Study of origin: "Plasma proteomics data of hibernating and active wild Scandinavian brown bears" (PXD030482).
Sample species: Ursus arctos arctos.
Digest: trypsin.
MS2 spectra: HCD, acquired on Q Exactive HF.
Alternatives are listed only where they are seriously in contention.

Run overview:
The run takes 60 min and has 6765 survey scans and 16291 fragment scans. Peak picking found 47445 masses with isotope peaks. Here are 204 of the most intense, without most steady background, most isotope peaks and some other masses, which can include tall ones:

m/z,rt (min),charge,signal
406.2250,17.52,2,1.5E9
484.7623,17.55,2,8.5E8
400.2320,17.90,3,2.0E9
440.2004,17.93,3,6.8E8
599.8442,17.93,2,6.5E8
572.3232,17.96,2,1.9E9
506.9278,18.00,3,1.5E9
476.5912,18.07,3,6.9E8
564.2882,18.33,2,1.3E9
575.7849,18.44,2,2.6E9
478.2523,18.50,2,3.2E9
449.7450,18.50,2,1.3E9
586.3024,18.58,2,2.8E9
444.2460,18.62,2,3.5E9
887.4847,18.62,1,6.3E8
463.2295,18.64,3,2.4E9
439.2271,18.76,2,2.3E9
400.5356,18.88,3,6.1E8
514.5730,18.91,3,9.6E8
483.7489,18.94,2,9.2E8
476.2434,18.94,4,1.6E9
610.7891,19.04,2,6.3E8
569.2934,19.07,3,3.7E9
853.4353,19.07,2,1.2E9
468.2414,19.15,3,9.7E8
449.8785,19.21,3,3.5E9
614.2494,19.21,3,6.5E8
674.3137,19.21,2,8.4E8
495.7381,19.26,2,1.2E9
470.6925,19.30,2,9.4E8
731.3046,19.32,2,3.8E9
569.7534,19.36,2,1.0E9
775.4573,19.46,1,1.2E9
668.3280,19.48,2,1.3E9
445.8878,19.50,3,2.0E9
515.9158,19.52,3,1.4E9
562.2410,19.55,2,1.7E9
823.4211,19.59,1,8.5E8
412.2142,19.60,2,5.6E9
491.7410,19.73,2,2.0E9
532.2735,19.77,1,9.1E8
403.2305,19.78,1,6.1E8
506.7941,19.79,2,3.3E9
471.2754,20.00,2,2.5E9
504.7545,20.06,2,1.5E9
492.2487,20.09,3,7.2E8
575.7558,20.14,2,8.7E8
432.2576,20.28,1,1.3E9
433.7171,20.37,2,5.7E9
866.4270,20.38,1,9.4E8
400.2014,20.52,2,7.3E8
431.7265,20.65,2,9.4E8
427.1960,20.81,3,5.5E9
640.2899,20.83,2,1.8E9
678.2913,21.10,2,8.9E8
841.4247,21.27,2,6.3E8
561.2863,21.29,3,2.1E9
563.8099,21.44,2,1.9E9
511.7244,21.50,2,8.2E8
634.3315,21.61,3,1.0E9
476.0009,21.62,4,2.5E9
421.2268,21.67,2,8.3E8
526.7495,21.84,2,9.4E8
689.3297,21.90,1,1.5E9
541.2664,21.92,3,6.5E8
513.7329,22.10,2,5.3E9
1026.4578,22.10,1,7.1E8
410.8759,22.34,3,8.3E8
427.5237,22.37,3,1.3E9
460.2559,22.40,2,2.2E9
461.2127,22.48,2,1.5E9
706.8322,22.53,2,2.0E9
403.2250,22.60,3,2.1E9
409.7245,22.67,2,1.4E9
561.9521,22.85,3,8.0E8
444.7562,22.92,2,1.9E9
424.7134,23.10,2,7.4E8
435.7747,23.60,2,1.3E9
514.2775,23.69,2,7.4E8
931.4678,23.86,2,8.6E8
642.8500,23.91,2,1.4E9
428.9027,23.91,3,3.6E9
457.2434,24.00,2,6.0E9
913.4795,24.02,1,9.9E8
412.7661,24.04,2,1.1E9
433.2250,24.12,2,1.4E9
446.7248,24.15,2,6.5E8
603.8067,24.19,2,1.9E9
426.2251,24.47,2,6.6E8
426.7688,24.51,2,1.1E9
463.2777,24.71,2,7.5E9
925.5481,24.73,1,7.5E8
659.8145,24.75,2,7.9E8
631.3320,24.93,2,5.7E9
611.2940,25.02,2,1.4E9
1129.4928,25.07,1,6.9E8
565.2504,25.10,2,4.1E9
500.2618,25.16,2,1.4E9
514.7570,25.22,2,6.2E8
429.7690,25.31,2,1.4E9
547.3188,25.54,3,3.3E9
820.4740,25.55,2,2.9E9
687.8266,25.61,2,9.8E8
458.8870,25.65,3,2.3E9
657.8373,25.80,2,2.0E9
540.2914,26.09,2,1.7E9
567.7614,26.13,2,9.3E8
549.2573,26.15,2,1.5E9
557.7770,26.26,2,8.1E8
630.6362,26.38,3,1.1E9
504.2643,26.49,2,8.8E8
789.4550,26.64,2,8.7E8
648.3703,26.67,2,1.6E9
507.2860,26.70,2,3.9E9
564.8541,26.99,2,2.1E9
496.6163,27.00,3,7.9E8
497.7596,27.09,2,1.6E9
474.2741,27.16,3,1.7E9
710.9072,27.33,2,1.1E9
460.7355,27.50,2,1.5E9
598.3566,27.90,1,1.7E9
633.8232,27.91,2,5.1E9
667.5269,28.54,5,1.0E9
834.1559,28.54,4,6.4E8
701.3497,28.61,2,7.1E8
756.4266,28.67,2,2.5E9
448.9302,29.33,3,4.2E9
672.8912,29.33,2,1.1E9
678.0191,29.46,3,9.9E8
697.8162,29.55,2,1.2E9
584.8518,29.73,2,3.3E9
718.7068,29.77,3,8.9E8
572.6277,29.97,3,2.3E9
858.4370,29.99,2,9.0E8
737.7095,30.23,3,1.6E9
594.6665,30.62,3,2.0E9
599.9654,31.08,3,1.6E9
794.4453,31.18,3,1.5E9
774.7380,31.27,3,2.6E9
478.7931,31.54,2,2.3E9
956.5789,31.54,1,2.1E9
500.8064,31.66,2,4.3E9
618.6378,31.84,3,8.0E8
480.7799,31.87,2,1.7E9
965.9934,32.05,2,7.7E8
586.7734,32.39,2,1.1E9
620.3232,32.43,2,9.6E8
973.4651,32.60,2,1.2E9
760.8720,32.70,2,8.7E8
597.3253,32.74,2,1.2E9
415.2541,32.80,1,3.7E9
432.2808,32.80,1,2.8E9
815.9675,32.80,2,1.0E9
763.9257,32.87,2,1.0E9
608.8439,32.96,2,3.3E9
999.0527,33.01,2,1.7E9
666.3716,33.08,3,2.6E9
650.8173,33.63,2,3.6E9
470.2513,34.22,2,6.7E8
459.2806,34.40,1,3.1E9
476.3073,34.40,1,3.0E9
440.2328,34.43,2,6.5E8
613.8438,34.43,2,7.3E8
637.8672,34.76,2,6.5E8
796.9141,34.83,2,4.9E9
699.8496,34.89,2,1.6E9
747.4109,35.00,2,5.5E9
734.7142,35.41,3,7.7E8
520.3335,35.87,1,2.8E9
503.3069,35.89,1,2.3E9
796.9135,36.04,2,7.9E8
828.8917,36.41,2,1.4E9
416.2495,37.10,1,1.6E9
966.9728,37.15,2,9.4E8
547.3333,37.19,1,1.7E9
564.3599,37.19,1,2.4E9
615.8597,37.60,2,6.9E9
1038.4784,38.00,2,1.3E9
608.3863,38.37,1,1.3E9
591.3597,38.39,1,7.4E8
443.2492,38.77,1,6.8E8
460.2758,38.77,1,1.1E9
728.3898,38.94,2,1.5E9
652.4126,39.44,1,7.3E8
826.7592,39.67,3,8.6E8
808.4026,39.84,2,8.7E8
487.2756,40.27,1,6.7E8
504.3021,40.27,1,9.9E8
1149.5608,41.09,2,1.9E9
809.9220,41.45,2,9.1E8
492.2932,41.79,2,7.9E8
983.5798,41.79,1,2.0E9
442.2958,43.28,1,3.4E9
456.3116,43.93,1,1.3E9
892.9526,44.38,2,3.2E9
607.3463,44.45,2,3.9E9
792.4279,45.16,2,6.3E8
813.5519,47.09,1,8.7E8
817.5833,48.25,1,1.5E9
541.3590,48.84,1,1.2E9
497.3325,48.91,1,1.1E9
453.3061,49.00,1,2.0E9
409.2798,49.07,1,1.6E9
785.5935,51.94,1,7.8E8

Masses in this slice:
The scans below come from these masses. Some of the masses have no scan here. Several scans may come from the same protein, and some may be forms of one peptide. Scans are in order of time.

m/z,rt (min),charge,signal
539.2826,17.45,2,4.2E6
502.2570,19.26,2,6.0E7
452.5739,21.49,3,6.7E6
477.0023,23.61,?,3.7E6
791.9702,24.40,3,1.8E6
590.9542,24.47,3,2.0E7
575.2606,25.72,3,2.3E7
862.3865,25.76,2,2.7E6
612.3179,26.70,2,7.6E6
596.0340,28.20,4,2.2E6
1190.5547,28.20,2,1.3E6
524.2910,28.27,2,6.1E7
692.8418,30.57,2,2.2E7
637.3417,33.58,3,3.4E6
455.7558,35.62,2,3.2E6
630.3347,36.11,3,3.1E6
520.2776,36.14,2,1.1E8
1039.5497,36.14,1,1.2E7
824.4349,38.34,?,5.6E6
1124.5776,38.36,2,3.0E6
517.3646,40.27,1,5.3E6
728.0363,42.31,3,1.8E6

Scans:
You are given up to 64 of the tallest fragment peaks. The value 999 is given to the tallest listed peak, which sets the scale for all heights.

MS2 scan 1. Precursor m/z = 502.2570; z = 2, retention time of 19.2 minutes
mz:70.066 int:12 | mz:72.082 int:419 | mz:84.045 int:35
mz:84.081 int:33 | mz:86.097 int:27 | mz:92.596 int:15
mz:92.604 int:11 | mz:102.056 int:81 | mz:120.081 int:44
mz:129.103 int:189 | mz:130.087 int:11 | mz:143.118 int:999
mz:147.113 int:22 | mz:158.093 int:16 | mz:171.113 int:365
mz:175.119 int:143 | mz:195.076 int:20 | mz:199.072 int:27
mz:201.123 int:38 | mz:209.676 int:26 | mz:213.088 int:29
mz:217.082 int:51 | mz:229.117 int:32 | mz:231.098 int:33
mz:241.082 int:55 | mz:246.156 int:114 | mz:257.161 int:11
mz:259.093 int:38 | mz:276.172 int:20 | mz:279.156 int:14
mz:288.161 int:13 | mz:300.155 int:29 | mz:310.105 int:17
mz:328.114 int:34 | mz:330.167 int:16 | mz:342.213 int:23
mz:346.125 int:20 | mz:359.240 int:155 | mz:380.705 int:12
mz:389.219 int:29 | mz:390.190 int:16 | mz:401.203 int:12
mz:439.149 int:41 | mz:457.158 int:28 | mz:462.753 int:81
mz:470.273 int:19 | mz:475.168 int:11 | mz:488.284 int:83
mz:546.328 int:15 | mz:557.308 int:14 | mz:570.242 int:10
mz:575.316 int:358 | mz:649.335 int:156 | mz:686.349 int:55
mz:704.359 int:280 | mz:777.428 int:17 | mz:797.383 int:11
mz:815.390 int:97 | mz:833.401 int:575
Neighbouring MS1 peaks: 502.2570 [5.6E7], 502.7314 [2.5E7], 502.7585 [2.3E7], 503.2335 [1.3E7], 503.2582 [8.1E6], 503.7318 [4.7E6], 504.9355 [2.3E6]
Explained peaks: 175.12 y(1); 246.16 y(2); 359.24 y(3); 488.28 y(4); 575.32 y(5); 288.16 y(5)++; 704.36 y(6); 833.40 y(7); 171.11 b(2); 300.16 b(3); 158.09 y(1)-NH3; 342.21 y(3)-NH3; 470.27 y(4)-H2O; 557.31 y(5)-H2O; 279.16 y(5)-H2O++; 686.35 y(6)-H2O; 815.39 y(7)-H2O; 143.12 a(2); 199.07 int. ES-H2O; 201.12 int. VE-CO; 217.08 int. ES; 229.12 int. VE; 231.10 int. EE-CO; 241.08 int. EE-H2O; 259.09 int. EE; 328.11 int. EES-H2O; 330.17 int. SEL; 346.13 int. EES; 401.20 int. SELA; 475.17 int. EESE; 72.08 immonium V; 84.05 immonium E-H2O; 86.10 immonium L/I; 102.06 immonium E
Likeliest peptide: AVEESELAR
Certainty: 99%

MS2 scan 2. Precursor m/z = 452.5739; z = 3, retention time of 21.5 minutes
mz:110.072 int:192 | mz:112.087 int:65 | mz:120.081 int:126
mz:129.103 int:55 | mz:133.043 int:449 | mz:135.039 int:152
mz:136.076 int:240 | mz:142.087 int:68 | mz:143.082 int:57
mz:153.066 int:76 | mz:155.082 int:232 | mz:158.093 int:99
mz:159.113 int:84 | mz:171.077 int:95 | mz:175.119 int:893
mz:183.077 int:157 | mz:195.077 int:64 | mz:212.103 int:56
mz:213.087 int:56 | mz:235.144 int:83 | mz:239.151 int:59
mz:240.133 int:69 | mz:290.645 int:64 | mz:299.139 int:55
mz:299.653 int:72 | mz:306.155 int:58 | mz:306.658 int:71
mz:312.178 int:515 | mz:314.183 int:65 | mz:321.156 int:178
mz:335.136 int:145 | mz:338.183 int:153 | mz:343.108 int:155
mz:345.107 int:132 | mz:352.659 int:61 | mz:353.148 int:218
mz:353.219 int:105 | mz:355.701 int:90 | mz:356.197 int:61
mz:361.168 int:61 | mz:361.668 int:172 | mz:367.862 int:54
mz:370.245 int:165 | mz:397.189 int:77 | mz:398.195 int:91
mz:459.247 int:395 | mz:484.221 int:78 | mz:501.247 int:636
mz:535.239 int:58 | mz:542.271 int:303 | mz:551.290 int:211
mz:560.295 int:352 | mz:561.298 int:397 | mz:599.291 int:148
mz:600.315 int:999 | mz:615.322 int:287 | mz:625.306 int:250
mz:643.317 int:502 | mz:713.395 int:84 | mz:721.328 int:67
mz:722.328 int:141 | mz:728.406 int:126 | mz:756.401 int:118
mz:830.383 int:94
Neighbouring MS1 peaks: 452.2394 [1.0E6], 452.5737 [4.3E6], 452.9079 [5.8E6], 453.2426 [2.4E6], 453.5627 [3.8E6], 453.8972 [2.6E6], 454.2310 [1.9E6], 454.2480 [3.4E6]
Explained peaks: 175.12 y(1); 338.18 y(2); 501.25 y(3); 600.32 y(4); 713.40 y(5); 542.27 b(5); 643.32 b(6); 756.40 b(7); 158.09 y(1)-NH3; 321.16 y(2)-NH3; 484.22 y(3)-NH3; 239.15 b(2)-NH3; 625.31 b(6)-H2O; 615.32 a(6); 728.41 a(7); 112.09 immonium R-NH3; 136.08 immonium Y
Likeliest peptide: VRDGNTLVYYR
Certainty: 99%

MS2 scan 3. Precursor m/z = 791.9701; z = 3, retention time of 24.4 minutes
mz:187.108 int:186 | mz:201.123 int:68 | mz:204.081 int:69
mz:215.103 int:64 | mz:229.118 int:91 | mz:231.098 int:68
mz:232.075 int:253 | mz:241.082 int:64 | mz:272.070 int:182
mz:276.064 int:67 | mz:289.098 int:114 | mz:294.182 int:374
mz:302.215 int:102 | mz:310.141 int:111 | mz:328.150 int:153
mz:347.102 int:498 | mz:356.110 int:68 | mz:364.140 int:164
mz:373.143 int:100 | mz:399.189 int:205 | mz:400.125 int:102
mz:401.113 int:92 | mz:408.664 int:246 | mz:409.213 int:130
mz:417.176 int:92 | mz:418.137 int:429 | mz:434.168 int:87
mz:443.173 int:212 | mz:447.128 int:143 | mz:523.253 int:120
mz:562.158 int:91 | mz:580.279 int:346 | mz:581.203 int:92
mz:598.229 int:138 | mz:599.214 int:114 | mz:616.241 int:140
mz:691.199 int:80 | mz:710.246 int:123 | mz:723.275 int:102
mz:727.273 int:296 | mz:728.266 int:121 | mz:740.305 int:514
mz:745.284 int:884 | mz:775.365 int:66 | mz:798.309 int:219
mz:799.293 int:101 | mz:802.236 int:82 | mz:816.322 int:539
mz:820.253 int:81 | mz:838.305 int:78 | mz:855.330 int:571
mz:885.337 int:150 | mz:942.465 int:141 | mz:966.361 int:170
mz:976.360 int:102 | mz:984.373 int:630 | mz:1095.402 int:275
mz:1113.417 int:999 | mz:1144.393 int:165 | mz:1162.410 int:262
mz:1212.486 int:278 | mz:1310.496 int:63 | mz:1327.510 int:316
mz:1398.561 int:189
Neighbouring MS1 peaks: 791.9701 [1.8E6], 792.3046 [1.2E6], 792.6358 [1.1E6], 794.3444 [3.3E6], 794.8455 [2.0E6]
Explained peaks: 294.18 y(2); 409.21 y(3); 523.25 y(4); 580.28 y(5); 740.31 y(6); 855.33 y(7); 984.37 y(8); 1113.42 y(9); 1212.49 y(10); 1327.51 y(11); 1398.56 y(12); 289.10 b(2); 418.14 b(3); 616.24 b(5); 745.28 b(6); 816.32 b(7); 976.36 b(8); 1162.41 b(10); 723.28 y(6)-NH3; 838.31 y(7)-NH3; 966.36 y(8)-H2O; 1095.40 y(9)-H2O; 1310.50 y(11)-NH3; 272.07 b(2)-NH3; 400.13 b(3)-H2O; 401.11 b(3)-NH3; 598.23 b(5)-H2O; 599.21 b(5)-NH3; 727.27 b(6)-H2O; 728.27 b(6)-NH3; 798.31 b(7)-H2O; 799.29 b(7)-NH3; 1144.39 b(10)-H2O; 187.11 int. DV-CO; 201.12 int. VE-CO; 204.08 int. AC[Carbamidomethyl]-CO; 215.10 int. DV; 229.12 int. VE; 231.10 int. TE; 232.08 int. AC[Carbamidomethyl]; 276.06 int. DC[Carbamidomethyl]; 310.14 int. EPT-H2O; 328.15 int. EPT; 347.10 int. C[Carbamidomethyl]AD; 399.19 int. PTEA; 434.17 int. GNDF; 447.13 int. DC[Carbamidomethyl]GN
Likeliest peptide: QC[Carbamidomethyl]EPTEAC[Carbamidomethyl]ADVEEDC[Carbamidomethyl]GNDFK
Certainty: 99%

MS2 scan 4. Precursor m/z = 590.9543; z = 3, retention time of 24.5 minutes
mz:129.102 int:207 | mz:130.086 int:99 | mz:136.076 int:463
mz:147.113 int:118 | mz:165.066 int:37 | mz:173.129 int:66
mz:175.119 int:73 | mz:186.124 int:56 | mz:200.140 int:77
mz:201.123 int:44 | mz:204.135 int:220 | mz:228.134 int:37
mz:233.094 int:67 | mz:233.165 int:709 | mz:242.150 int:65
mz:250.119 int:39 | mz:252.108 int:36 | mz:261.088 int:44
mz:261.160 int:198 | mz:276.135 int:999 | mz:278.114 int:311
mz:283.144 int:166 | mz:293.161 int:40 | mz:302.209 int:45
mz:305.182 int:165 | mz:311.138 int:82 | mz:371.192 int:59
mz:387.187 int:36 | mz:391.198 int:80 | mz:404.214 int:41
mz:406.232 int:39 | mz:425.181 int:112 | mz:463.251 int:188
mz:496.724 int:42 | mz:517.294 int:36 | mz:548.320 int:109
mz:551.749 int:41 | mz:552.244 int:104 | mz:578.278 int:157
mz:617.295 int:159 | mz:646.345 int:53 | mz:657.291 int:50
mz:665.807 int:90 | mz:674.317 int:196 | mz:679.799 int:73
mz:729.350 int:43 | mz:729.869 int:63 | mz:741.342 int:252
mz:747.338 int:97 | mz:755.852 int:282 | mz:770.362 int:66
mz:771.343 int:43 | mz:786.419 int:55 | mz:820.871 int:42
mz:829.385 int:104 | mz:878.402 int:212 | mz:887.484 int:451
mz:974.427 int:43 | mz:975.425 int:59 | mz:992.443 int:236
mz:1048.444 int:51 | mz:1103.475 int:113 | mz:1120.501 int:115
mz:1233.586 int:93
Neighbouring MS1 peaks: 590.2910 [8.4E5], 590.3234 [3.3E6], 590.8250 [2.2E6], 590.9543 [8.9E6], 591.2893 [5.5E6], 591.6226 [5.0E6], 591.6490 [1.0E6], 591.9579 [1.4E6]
Explained peaks: 147.11 y(1); 204.14 y(2); 305.18 y(3); 406.23 y(4); 463.25 y(5); 578.28 y(6); 741.34 y(7); 878.40 y(8); 992.44 y(9); 496.72 y(9)++; 1120.50 y(10); 1233.59 y(11); 617.30 y(11)++; 674.32 y(12)++; 755.85 y(13)++; 829.39 y(14)++; 261.16 b(2); 129.10 y(1)-H2O; 130.09 y(1)-NH3; 186.12 y(2)-H2O; 974.43 y(9)-H2O; 975.43 y(9)-NH3; 1103.48 y(10)-NH3; 551.75 y(10)-H2O++; 552.24 y(10)-NH3++; 665.81 y(12)-NH3++; 747.34 y(13)-NH3++; 820.87 y(14)-NH3++; 233.17 a(2); 200.14 int. NL-CO; 228.13 int. NL; 242.15 int. LQ; 250.12 int. YN-CO; 252.11 int. NH; 278.11 int. YN; 283.14 int. FY-CO; 311.14 int. FY; 391.20 int. YNL; 425.18 int. FYN; 136.08 immonium Y
Likeliest peptide: IFYNLQNHYDGTTGK
Certainty: 99%

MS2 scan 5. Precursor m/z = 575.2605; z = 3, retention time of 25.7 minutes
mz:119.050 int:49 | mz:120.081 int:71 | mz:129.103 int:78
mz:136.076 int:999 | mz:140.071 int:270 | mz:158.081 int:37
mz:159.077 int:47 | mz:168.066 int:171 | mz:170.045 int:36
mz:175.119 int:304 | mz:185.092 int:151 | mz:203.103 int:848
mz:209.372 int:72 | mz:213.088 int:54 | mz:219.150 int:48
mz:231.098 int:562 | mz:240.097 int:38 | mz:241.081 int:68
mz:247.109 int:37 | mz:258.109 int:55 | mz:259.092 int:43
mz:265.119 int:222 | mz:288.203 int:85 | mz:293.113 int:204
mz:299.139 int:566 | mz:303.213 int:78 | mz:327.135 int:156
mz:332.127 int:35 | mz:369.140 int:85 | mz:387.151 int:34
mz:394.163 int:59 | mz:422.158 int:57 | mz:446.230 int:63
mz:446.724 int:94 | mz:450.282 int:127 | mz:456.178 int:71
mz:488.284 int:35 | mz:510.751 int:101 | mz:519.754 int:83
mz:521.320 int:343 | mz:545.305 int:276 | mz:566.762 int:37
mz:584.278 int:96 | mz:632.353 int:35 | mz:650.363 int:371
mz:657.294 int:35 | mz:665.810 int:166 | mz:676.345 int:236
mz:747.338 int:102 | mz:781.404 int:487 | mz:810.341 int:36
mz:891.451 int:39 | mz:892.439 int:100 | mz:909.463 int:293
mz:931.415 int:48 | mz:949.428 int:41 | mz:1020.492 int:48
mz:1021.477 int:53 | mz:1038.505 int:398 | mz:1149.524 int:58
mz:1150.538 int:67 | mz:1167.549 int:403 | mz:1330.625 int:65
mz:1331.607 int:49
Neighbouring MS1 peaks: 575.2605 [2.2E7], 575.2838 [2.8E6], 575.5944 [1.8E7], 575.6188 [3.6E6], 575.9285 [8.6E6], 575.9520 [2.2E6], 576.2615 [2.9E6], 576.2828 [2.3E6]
Explained peaks: 175.12 y(1); 303.21 y(2); 450.28 y(3); 521.32 y(4); 650.36 y(5); 781.40 y(6); 909.46 y(7); 1038.51 y(8); 519.75 y(8)++; 1167.55 y(9); 584.28 y(9)++; 665.81 y(10)++; 747.34 y(11)++; 231.10 b(2); 394.16 b(3); 632.35 y(5)-H2O; 891.45 y(7)-H2O; 892.44 y(7)-NH3; 446.23 y(7)-H2O++; 446.72 y(7)-NH3++; 1020.49 y(8)-H2O; 1021.48 y(8)-NH3; 510.75 y(8)-H2O++; 657.29 y(10)-NH3++; 213.09 b(2)-H2O; 203.10 a(2); 240.10 int. EQ-H2O; 241.08 int. EE-H2O; 258.11 int. EQ; 259.09 int. EE; 265.12 int. EY-CO; 293.11 int. EY; 299.14 int. YY-CO; 327.14 int. YY; 332.13 int. MEA; 369.14 int. EEQ-H2O; 387.15 int. EEQ; 422.16 int. YEE; 456.18 int. EYY; 120.08 immonium F; 136.08 immonium Y
Likeliest peptide: TEYYEEQMEAFKR
Certainty: 99%

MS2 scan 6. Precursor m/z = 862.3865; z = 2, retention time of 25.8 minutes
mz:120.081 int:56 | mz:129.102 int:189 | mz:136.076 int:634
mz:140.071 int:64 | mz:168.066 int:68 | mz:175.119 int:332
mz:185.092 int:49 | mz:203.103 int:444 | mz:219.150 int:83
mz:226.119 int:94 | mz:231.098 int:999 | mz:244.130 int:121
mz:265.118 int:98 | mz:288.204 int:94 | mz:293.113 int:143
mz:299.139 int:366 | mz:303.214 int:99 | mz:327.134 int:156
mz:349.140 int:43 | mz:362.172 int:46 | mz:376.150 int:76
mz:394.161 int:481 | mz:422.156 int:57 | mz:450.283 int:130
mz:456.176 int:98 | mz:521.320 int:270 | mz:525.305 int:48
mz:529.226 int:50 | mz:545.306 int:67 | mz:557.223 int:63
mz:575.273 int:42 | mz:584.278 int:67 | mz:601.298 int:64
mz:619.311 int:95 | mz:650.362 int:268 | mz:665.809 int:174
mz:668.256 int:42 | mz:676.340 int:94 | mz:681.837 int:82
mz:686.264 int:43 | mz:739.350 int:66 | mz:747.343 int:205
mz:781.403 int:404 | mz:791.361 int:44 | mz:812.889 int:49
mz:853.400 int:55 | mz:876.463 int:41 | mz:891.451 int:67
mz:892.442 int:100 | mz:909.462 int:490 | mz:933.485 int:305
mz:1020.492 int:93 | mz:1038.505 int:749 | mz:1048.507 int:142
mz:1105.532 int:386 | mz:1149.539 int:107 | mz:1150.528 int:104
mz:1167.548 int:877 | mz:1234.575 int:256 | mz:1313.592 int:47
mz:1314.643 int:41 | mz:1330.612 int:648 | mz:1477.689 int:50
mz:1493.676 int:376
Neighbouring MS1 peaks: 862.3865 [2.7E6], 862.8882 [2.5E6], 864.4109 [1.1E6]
Same neutral mass as scan 5, in a different charge state and at about the same time. Recurring here: scan 5's y(5), y(6), y(7), y(8), y(9), y(9)++, y(10)++ and y(11)++.
Explained peaks: 175.12 y(1); 303.21 y(2); 450.28 y(3); 521.32 y(4); 650.36 y(5); 781.40 y(6); 909.46 y(7); 1038.51 y(8); 1167.55 y(9); 584.28 y(9)++; 1330.61 y(10); 665.81 y(10)++; 1493.68 y(11); 747.34 y(11)++; 231.10 b(2); 394.16 b(3); 557.22 b(4); 686.26 b(5); 891.45 y(7)-H2O; 892.44 y(7)-NH3; 1020.49 y(8)-H2O; 1149.54 y(9)-H2O; 1150.53 y(9)-NH3; 575.27 y(9)-H2O++; 1313.59 y(10)-NH3; 376.15 b(3)-H2O; 668.26 b(5)-H2O; 203.10 a(2); 529.23 a(4); 265.12 int. EY-CO; 293.11 int. EY; 299.14 int. YY-CO; 327.13 int. YY; 422.16 int. YEE; 456.18 int. EYY; 120.08 immonium F; 136.08 immonium Y
Likeliest peptide: TEYYEEQMEAFKR
Certainty: 99%

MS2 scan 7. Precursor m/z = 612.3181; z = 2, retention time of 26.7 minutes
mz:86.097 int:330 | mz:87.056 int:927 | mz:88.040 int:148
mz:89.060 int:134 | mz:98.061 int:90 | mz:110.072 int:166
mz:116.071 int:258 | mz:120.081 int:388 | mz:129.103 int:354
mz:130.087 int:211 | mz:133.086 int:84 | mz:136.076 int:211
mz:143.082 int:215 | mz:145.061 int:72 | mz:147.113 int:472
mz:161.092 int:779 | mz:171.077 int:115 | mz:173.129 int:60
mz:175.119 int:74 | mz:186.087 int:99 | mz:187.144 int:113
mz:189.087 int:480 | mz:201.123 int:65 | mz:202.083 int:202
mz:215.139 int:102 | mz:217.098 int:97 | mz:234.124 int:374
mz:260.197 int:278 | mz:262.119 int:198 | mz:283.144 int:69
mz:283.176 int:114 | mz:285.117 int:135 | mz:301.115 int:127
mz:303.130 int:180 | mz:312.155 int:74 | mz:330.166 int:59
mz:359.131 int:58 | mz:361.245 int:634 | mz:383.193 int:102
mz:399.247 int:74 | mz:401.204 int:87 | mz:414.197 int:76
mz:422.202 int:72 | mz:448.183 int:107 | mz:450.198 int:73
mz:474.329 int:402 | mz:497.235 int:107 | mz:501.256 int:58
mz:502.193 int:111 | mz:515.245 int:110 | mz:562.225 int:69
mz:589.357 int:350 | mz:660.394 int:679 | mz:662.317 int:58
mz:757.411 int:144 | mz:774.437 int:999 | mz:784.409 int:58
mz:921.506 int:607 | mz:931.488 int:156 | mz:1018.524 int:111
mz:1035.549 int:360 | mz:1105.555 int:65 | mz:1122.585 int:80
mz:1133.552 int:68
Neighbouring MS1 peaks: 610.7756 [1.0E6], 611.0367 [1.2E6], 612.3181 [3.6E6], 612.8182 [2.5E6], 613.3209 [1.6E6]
Explained peaks: 147.11 y(1); 260.20 y(2); 361.25 y(3); 474.33 y(4); 589.36 y(5); 660.39 y(6); 774.44 y(7); 921.51 y(8); 1035.55 y(9); 1122.59 y(10); 189.09 b(2); 303.13 b(3); 450.20 b(4); 129.10 y(1)-H2O; 130.09 y(1)-NH3; 757.41 y(7)-NH3; 1018.52 y(9)-NH3; 1105.56 y(10)-NH3; 171.08 b(2)-H2O; 285.12 b(3)-H2O; 161.09 a(2); 422.20 a(4); 186.09 int. NA; 187.14 int. IT-CO; 202.08 int. SN; 215.14 int. IT; 234.12 int. NF-CO; 262.12 int. NF; 301.12 int. NAD; 312.16 int. DIT-H2O; 330.17 int. DIT; 401.20 int. ADIT; 414.20 int. NADI; 448.18 int. FNAD; 86.10 immonium L/I; 87.06 immonium N; 88.04 immonium D; 120.08 immonium F
Likeliest peptide: TSNFNADITLK
Certainty: 99%

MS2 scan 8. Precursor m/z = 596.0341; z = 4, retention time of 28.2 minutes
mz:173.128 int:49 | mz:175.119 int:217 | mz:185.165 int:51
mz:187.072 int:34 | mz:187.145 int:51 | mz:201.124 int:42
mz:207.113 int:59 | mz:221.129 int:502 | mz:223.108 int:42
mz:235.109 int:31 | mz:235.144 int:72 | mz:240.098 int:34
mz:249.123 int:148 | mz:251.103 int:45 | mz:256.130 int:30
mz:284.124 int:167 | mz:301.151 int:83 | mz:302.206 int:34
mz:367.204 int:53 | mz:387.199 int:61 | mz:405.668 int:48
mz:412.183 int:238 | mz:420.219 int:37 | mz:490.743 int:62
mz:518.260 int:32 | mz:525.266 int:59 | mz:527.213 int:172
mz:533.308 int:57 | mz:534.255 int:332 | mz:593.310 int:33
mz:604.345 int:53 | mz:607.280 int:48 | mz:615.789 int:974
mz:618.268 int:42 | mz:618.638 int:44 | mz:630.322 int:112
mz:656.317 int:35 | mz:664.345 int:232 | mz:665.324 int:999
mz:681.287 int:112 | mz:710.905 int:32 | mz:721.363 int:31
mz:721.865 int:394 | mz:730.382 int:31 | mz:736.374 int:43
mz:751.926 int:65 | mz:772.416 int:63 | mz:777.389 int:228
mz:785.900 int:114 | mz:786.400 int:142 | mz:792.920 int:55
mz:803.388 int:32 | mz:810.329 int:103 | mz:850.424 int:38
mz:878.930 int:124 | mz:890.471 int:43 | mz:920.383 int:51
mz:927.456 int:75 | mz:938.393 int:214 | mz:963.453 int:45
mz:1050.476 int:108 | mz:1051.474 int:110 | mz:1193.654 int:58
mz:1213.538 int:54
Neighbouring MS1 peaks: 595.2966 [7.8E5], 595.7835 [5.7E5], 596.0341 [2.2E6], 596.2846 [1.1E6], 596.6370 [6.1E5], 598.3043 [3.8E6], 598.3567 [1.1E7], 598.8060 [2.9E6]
Explained peaks: 175.12 y(1); 664.35 y(6); 490.74 y(8)++; 534.26 y(9)++; 615.79 y(10)++; 665.32 y(11)++; 721.87 y(12)++; 785.90 y(13)++; 850.42 y(14)++; 878.93 y(15)++; 927.46 y(16)++; 618.64 y(16)+++; 249.12 b(2); 412.18 b(3); 527.21 b(4); 681.29 b(6); 810.33 b(7); 938.39 b(8); 1051.47 b(9); 963.45 y(8)-NH3; 1050.48 y(9)-NH3; 1213.54 y(10)-NH3; 607.28 y(10)-NH3++; 656.32 y(11)-H2O++; 777.39 y(13)-NH3++; 920.38 b(8)-H2O; 221.13 a(2); 187.07 int. GE; 223.11 int. YS-CO; 251.10 int. YS; 284.12 int. PGE; 525.27 int. PGEQI; 786.40 y(13)++ iso1
Likeliest peptide: TFYDPGEQIVYSC[Carbamidomethyl]RPGYTAR as its M+1 isotope
Certainty: 99%

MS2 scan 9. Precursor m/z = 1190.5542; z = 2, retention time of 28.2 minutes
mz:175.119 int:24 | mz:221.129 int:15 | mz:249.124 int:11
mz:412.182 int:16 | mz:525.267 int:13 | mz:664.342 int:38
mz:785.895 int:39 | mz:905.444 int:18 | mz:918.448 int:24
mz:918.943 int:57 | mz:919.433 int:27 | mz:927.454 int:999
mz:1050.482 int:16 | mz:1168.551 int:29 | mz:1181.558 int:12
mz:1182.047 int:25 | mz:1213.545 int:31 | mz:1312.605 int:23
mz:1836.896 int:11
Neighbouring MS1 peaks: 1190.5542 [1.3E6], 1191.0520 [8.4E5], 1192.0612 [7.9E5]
Explained peaks: 175.12 y(1); 664.34 y(6); 785.90 y(13)++; 927.45 y(16)++; 249.12 b(2); 1050.48 y(9)-NH3; 1213.55 y(10)-NH3; 1312.61 y(11)-NH3; 918.45 y(16)-H2O++; 918.94 y(16)-NH3++; 221.13 a(2); 1181.56 precursor-H2O++; 1182.05 precursor-NH3++; 412.18 int. PGEQ; 525.27 int. PGEQI
Likeliest peptide: TFYDPGEQIVYSC[Carbamidomethyl]RPGYTAR
Certainty: 90%

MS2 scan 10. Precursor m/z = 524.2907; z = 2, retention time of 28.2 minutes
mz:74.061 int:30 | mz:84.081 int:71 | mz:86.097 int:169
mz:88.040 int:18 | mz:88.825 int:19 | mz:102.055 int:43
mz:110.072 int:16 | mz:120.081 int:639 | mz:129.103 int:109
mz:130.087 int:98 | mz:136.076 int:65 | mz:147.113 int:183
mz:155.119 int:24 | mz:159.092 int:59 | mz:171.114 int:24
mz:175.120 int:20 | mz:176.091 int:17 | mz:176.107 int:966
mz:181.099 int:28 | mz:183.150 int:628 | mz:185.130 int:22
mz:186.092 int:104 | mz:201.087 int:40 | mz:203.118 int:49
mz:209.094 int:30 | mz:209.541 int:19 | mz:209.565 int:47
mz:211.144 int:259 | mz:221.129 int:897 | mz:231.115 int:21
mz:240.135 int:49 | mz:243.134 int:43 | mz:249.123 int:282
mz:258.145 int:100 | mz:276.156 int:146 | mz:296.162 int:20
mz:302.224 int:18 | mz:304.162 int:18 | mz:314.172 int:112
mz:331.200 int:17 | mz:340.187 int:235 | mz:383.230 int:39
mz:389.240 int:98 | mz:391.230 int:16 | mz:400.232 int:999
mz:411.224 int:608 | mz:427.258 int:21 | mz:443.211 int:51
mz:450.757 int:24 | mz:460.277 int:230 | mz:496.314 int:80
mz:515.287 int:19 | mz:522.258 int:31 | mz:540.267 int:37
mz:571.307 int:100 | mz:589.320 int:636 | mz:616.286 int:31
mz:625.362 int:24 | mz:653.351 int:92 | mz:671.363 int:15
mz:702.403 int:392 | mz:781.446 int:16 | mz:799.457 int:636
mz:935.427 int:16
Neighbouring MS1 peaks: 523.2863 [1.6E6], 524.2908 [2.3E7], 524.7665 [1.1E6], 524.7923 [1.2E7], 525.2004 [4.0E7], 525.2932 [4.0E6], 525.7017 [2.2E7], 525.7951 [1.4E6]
Explained peaks: 147.11 y(1); 276.16 y(2); 389.24 y(3); 460.28 y(4); 589.32 y(5); 702.40 y(6); 799.46 y(7); 400.23 y(7)++; 450.76 y(8)++; 249.12 b(2); 129.10 y(1)-H2O; 130.09 y(1)-NH3; 258.15 y(2)-H2O; 571.31 y(5)-H2O; 781.45 y(7)-H2O; 391.23 y(7)-H2O++; 231.12 b(2)-H2O; 221.13 a(2); 515.29 precursor-H2O++; 183.15 int. PI-CO; 185.13 int. AI; 201.09 int. EA; 211.14 int. PI; 243.13 int. IE; 296.16 int. IEA-H2O; 314.17 int. IEA; 340.19 int. PIE; 411.22 int. PIEA; 427.26 int. IEAI; 443.21 int. EAIE; 653.35 int. PIEAIE; 74.06 immonium T; 84.08 immonium K-NH3; 86.10 immonium L/I; 102.06 immonium E; 120.08 immonium F
Likeliest peptide: FTPIEAIEK
Certainty: 99%

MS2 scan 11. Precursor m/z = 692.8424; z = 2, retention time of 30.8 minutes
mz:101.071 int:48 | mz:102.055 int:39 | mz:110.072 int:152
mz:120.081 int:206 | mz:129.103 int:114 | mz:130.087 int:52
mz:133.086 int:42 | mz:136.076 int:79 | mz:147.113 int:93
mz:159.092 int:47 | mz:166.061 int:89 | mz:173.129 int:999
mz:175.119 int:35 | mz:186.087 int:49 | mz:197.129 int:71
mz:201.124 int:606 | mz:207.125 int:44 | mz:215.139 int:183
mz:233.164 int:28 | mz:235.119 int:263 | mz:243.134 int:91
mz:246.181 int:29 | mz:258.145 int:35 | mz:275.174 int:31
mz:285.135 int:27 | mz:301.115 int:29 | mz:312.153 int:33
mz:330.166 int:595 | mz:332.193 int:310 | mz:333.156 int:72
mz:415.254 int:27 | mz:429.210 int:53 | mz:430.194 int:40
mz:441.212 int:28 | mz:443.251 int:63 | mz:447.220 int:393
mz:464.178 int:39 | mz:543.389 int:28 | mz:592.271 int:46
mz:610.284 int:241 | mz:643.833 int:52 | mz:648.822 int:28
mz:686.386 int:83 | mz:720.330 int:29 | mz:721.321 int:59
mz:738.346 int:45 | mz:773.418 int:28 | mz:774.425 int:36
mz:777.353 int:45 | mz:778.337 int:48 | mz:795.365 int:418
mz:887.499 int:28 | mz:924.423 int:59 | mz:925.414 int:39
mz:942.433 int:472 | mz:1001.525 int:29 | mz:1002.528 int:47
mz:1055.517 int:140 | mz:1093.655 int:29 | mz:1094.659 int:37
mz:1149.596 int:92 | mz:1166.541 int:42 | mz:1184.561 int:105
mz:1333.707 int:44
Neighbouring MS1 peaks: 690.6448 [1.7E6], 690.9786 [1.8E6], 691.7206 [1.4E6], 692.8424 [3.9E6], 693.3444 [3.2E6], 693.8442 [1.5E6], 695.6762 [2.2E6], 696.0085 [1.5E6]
Explained peaks: 147.11 y(1); 275.17 y(2); 332.19 y(3); 447.22 y(4); 610.28 y(5); 738.35 y(6); 795.37 y(7); 942.43 y(8); 1055.52 y(9); 1184.56 y(10); 201.12 b(2); 330.17 b(3); 443.25 b(4); 129.10 y(1)-H2O; 130.09 y(1)-NH3; 258.15 y(2)-NH3; 429.21 y(4)-H2O; 430.19 y(4)-NH3; 721.32 y(6)-NH3; 778.34 y(7)-NH3; 925.41 y(8)-NH3; 1166.54 y(10)-H2O; 312.15 b(3)-H2O; 173.13 a(2); 415.25 a(4); 186.09 int. GQ; 215.14 int. IE-CO; 243.13 int. IE; 301.12 int. N[Deamidated]GQ; 333.16 int. FGQ; 464.18 int. GQYN[Deamidated]; 101.07 immonium Q; 102.06 immonium E; 120.08 immonium F; 136.08 immonium Y
Likeliest peptide: SIEIFGQYN[Deamidated]GQK
Certainty: 99%

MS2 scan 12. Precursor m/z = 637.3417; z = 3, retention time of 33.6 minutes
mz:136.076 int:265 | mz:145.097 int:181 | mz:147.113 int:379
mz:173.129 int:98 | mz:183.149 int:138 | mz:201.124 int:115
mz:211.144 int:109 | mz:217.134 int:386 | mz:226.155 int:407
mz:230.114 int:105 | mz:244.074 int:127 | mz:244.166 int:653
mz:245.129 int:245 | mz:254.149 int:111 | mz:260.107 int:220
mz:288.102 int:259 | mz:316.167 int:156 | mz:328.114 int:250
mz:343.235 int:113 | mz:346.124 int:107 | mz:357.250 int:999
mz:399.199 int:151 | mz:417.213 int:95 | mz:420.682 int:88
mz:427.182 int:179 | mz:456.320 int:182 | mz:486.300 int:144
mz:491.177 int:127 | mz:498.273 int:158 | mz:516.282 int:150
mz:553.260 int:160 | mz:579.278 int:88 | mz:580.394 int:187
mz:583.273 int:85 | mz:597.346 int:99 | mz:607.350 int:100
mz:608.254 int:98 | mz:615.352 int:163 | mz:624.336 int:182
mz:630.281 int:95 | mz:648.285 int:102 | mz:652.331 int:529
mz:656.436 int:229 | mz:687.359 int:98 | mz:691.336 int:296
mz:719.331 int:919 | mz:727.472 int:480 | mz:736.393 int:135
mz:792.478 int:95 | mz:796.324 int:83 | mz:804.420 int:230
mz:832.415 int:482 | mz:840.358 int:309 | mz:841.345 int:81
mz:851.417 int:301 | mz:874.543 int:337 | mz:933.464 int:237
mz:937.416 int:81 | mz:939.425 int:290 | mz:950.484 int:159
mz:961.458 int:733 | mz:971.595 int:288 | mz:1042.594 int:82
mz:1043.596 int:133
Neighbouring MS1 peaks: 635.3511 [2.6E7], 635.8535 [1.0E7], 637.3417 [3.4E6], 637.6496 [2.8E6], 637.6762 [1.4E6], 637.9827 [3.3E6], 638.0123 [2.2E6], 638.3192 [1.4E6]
Explained peaks: 147.11 y(1); 357.25 y(3); 456.32 y(4); 656.44 y(6); 727.47 y(7); 874.54 y(8); 971.60 y(9); 486.30 y(9)++; 288.10 b(2); 840.36 b(7); 420.68 b(7)++; 939.43 b(8); 583.27 b(10)-H2O++; 260.11 a(2); 316.17 int. PFA; 328.11 int. PDD; 417.21 int. PFAT; 427.18 int. PDDV; 516.28 int. PFATV; 553.26 int. PKPDD; 615.35 int. PFATVV; 652.33 int. PKPDDV
Likeliest peptide: [Delta:H(2)C(2)]-TC[Carbamidomethyl]PKPDDVPFATVVPLK
Certainty: 85%
Other possibilities: anything else - 15%

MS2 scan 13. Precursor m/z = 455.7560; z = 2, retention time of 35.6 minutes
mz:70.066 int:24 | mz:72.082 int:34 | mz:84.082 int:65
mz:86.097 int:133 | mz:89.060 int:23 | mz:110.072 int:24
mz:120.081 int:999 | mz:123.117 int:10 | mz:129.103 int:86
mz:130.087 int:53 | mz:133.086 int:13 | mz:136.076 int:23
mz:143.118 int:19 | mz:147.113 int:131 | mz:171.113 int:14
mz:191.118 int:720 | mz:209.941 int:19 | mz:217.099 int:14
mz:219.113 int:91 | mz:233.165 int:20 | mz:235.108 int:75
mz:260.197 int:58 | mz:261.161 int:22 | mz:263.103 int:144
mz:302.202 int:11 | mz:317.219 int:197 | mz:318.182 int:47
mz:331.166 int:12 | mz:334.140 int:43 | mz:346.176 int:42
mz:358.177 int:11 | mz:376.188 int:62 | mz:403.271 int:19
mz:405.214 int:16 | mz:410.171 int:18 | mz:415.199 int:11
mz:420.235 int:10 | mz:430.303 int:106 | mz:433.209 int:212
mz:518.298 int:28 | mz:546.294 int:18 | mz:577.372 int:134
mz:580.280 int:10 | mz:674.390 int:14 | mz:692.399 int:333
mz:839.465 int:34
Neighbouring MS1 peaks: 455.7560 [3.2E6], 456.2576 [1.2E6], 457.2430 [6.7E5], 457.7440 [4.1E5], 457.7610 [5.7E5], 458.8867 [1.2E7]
Explained peaks: 147.11 y(1); 260.20 y(2); 317.22 y(3); 430.30 y(4); 577.37 y(5); 692.40 y(6); 839.47 y(7); 420.24 y(7)++; 219.11 b(2); 334.14 b(3); 129.10 y(1)-H2O; 130.09 y(1)-NH3; 674.39 y(6)-H2O; 191.12 a(2); 143.12 int. LG-CO; 171.11 int. LG; 233.17 int. FL-CO; 235.11 int. FD-CO; 261.16 int. FL; 263.10 int. FD; 318.18 int. FLG; 376.19 int. DFL; 410.17 int. FDF; 433.21 int. DFLG; 84.08 immonium K-NH3; 86.10 immonium L/I; 120.08 immonium F
Likeliest peptide: AFDFLGIK
Certainty: 99%

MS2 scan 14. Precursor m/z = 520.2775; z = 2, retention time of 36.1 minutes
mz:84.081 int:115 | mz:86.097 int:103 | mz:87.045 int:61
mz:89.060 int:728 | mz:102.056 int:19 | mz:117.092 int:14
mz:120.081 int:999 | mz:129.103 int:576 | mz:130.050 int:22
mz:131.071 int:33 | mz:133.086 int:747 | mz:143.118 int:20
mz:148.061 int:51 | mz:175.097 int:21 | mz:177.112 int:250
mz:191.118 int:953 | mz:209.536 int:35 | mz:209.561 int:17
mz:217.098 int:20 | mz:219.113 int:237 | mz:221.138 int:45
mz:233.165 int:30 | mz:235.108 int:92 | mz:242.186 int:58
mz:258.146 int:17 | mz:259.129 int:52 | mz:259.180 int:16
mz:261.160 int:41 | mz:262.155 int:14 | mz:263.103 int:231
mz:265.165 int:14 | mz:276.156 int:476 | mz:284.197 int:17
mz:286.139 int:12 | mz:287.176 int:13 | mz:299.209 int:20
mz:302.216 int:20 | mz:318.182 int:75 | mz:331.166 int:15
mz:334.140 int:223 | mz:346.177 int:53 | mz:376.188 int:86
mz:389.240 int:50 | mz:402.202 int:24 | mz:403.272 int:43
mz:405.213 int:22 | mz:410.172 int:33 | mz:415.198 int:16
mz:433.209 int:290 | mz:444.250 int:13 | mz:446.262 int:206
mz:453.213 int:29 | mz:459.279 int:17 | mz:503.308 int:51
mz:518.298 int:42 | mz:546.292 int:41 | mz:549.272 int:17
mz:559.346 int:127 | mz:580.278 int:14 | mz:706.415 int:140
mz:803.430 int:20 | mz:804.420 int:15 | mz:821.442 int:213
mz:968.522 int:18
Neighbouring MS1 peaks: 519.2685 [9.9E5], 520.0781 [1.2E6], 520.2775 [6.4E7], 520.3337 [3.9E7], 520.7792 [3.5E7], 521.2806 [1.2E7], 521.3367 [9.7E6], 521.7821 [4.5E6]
Against scan 13, this peptide measures about 129.04 Da heavier. The peaks in common include scan 13's b(2) and b(3). Shifted by that mass: that scan's y(1) to 276.16 (y(2) here), y(2) to 389.24 (y(3) here), y(3) to 446.26 (y(4) here), y(4) to 559.35 (y(5) here), y(5) to 706.42 (y(6) here).
Explained peaks: 148.06 y(1); 276.16 y(2); 389.24 y(3); 446.26 y(4); 559.35 y(5); 706.42 y(6); 821.44 y(7); 219.11 b(2); 334.14 b(3); 130.05 y(1)-H2O; 258.15 y(2)-H2O; 259.13 y(2)-NH3; 803.43 y(7)-H2O; 804.42 y(7)-NH3; 191.12 a(2); 233.17 int. FL-CO; 235.11 int. FD-CO; 242.19 int. IK; 261.16 int. FL; 263.10 int. FD; 284.20 int. LGI; 299.21 int. GIK; 318.18 int. FLG; 376.19 int. DFL; 410.17 int. FDF; 433.21 int. DFLG; 84.08 immonium K-NH3; 86.10 immonium L/I; 102.06 immonium E; 120.08 immonium F
Likeliest peptide: AFDFLGIKE
Certainty: 99%

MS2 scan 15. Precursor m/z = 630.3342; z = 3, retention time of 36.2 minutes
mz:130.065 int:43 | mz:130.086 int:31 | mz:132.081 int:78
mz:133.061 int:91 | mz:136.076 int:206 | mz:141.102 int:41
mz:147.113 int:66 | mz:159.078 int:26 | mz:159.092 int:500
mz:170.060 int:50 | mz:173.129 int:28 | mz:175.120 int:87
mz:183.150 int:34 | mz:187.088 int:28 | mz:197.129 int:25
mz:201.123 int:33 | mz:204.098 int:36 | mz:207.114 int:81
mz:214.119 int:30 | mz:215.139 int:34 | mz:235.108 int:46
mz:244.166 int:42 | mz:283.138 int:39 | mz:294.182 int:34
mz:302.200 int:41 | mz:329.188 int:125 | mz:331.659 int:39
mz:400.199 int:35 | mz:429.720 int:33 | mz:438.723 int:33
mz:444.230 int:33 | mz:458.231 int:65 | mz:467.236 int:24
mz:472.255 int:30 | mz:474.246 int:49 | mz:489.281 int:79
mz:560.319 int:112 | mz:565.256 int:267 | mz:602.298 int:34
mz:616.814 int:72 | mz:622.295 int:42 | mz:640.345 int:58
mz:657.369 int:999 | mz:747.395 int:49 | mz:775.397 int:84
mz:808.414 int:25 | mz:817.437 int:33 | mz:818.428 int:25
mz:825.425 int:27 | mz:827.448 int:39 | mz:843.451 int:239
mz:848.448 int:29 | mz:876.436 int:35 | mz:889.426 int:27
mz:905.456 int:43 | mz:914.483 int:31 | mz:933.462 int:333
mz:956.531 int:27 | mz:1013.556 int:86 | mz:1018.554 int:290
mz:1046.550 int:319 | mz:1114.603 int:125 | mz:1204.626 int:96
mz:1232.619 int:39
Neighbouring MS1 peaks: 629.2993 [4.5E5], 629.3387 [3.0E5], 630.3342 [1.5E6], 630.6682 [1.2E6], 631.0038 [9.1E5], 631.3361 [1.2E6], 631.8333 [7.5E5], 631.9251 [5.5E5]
Explained peaks: 175.12 y(1); 489.28 y(4); 560.32 y(5); 657.37 y(6); 329.19 y(6)++; 843.45 y(7); 956.53 y(8); 1013.56 y(9); 1114.60 y(10); 565.26 b(4); 331.66 b(5)++; 775.40 b(6); 876.44 b(7); 438.72 b(7)++; 933.46 b(8); 467.24 b(8)++; 1046.55 b(9); 1232.62 b(10); 616.81 b(10)++; 472.26 y(4)-NH3; 640.35 y(6)-NH3; 429.72 b(7)-H2O++; 458.23 b(8)-H2O++; 747.40 a(6); 848.45 a(7); 1018.55 a(9); 1204.63 a(10); 159.08 int. TG; 173.13 int. SL-CO; 197.13 int. LT-H2O; 201.12 int. SL; 215.14 int. LT; 159.09 immonium W
Likeliest peptide: RFTC[Carbamidomethyl]PLTGLWPANSLR
Certainty: 99%

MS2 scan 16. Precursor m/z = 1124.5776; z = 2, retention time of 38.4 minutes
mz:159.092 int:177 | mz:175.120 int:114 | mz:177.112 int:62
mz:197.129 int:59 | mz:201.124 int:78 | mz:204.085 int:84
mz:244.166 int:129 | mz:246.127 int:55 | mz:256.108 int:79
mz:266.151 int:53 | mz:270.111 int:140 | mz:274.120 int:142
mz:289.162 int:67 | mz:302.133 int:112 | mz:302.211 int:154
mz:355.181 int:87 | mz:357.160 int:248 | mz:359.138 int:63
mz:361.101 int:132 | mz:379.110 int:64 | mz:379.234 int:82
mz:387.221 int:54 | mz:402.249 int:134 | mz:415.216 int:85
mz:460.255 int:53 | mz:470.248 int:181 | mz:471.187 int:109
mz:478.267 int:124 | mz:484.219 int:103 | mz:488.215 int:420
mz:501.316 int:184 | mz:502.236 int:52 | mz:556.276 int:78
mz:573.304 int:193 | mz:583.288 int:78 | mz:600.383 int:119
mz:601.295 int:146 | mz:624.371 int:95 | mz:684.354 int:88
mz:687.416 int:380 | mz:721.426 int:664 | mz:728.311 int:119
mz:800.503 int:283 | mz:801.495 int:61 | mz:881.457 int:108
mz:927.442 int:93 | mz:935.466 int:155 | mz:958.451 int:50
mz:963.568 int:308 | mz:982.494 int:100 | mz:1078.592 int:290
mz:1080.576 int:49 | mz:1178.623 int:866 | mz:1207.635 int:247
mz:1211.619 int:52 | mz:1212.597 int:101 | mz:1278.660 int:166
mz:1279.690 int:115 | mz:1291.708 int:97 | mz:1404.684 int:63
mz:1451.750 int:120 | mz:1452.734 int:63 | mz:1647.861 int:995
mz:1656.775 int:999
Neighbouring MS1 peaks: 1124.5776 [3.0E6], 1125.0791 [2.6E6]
Explained peaks: 244.17 y(2); 624.37 y(6); 721.43 y(7); 881.46 y(8); 982.49 y(9); 1178.62 y(11); 1291.71 y(12); 1451.75 y(13); 1647.86 y(15); 274.12 b(2); 488.22 b(4); 601.30 b(5); 256.11 b(2)-H2O; 355.18 b(3)-H2O; 583.29 b(5)-H2O; 246.13 a(2); 573.30 a(5); 302.13 int. SVD; 357.16 int. PVC[Carbamidomethyl]; 359.14 int. TC[Carbamidomethyl]P; 415.22 int. SVDI; 478.27 int. PPPSV; 159.09 immonium W
Likeliest peptide: WSVDIPVC[Carbamidomethyl]IPVTC[Carbamidomethyl]PPPSVPK
Certainty: 99%

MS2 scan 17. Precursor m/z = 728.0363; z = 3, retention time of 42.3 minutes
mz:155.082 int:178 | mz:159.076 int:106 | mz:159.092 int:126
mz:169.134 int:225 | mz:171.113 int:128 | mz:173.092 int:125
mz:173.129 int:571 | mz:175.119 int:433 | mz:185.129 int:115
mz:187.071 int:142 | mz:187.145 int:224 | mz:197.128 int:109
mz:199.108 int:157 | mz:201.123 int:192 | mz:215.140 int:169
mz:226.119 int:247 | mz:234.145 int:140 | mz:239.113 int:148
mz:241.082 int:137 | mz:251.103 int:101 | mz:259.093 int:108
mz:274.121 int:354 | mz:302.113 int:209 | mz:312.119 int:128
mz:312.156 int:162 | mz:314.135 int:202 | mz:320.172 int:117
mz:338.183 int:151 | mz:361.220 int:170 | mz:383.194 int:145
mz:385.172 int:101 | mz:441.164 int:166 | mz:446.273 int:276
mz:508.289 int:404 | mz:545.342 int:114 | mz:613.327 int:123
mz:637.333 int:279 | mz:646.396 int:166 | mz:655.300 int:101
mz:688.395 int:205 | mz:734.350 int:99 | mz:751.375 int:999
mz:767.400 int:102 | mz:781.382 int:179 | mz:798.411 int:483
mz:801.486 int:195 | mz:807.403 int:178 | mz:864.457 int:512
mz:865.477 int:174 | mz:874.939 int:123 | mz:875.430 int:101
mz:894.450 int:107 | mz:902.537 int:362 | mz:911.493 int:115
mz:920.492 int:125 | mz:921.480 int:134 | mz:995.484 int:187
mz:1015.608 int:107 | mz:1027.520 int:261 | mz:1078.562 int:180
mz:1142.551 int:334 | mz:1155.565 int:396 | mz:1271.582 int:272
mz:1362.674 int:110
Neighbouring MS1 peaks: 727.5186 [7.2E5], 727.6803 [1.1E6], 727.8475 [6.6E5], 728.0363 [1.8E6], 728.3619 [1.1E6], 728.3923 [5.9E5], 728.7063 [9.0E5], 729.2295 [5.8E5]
Explained peaks: 175.12 y(1); 361.22 y(3); 508.29 y(4); 637.33 y(5); 751.38 y(6); 864.46 y(7); 1027.52 y(8); 1142.55 y(9); 1271.58 y(10); 613.33 b(5); 798.41 b(7); 911.49 b(8); 1155.57 b(10); 734.35 y(6)-NH3; 781.38 b(7)-NH3; 995.48 b(17)-H2O++; 185.13 int. AL
Likeliest peptide: KQNLENALEDYLNEFSVR
Certainty: 90%

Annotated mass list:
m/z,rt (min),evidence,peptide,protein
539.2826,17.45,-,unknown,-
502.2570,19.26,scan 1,AVEESELAR,Complement component C9 (A0A384C7Q7)
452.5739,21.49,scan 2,VRDGNTLVYYR,Complement component C9 (A0A384C7Q7)
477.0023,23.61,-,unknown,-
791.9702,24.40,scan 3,QC[Carbamidomethyl]EPTEAC[Carbamidomethyl]ADVEEDC[Carbamidomethyl]GNDFK,Complement component C9 (A0A384C7Q7)
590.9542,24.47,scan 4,IFYNLQNHYDGTTGK,Adiponectin (B5U1S1)
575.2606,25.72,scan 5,TEYYEEQMEAFKR,Complement component C9 (A0A384C7Q7)
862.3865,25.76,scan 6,TEYYEEQMEAFKR,Complement component C9 (A0A384C7Q7)
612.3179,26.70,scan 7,TSNFNADITLK,Complement component C9 (A0A384C7Q7)
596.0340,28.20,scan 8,TFYDPGEQIVYSC[Carbamidomethyl]RPGYTAR as its M+1 isotope,APOH
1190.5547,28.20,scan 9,TFYDPGEQIVYSC[Carbamidomethyl]RPGYTAR,APOH
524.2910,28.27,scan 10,FTPIEAIEK,Complement component C9 (A0A384C7Q7)
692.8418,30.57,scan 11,SIEIFGQYN[Deamidated]GQK,Complement component C9 (A0A384C7Q7)
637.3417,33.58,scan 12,[Delta:H(2)C(2)]-TC[Carbamidomethyl]PKPDDVPFATVVPLK,APOH
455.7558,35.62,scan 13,AFDFLGIK,Complement component C9 (A0A384C7Q7)
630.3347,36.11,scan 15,RFTC[Carbamidomethyl]PLTGLWPANSLR,APOH
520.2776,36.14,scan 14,AFDFLGIKE,Complement component C9 (A0A384C7Q7)
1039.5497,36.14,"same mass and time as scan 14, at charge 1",AFDFLGIKE,Complement component C9 (A0A384C7Q7)
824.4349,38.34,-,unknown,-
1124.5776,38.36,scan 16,WSVDIPVC[Carbamidomethyl]IPVTC[Carbamidomethyl]PPPSVPK,APOH
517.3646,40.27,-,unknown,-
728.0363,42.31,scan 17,KQNLENALEDYLNEFSVR,Complement component C9 (A0A384C7Q7)

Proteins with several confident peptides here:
- Scans 1, 2, 3, 5, 6, 7, 10, 11, 13, 14 and 17: 10 peptides of Complement component C9 (C9, A0A384C7Q7, Ursus maritimus). These scans cover residues 66-77, 87-106, 146-154, 184-194, 214-226, 232-251, 495-512 and 561-569 of its 570 residues.
- Scans 8, 9, 12, 15 and 16: 4 peptides of Beta-2-glycoprotein 1 (APOH, A0A452RRK4, Ursus americanus). These scans cover residues 22-58, 63-78 and 130-149 of its 345 residues.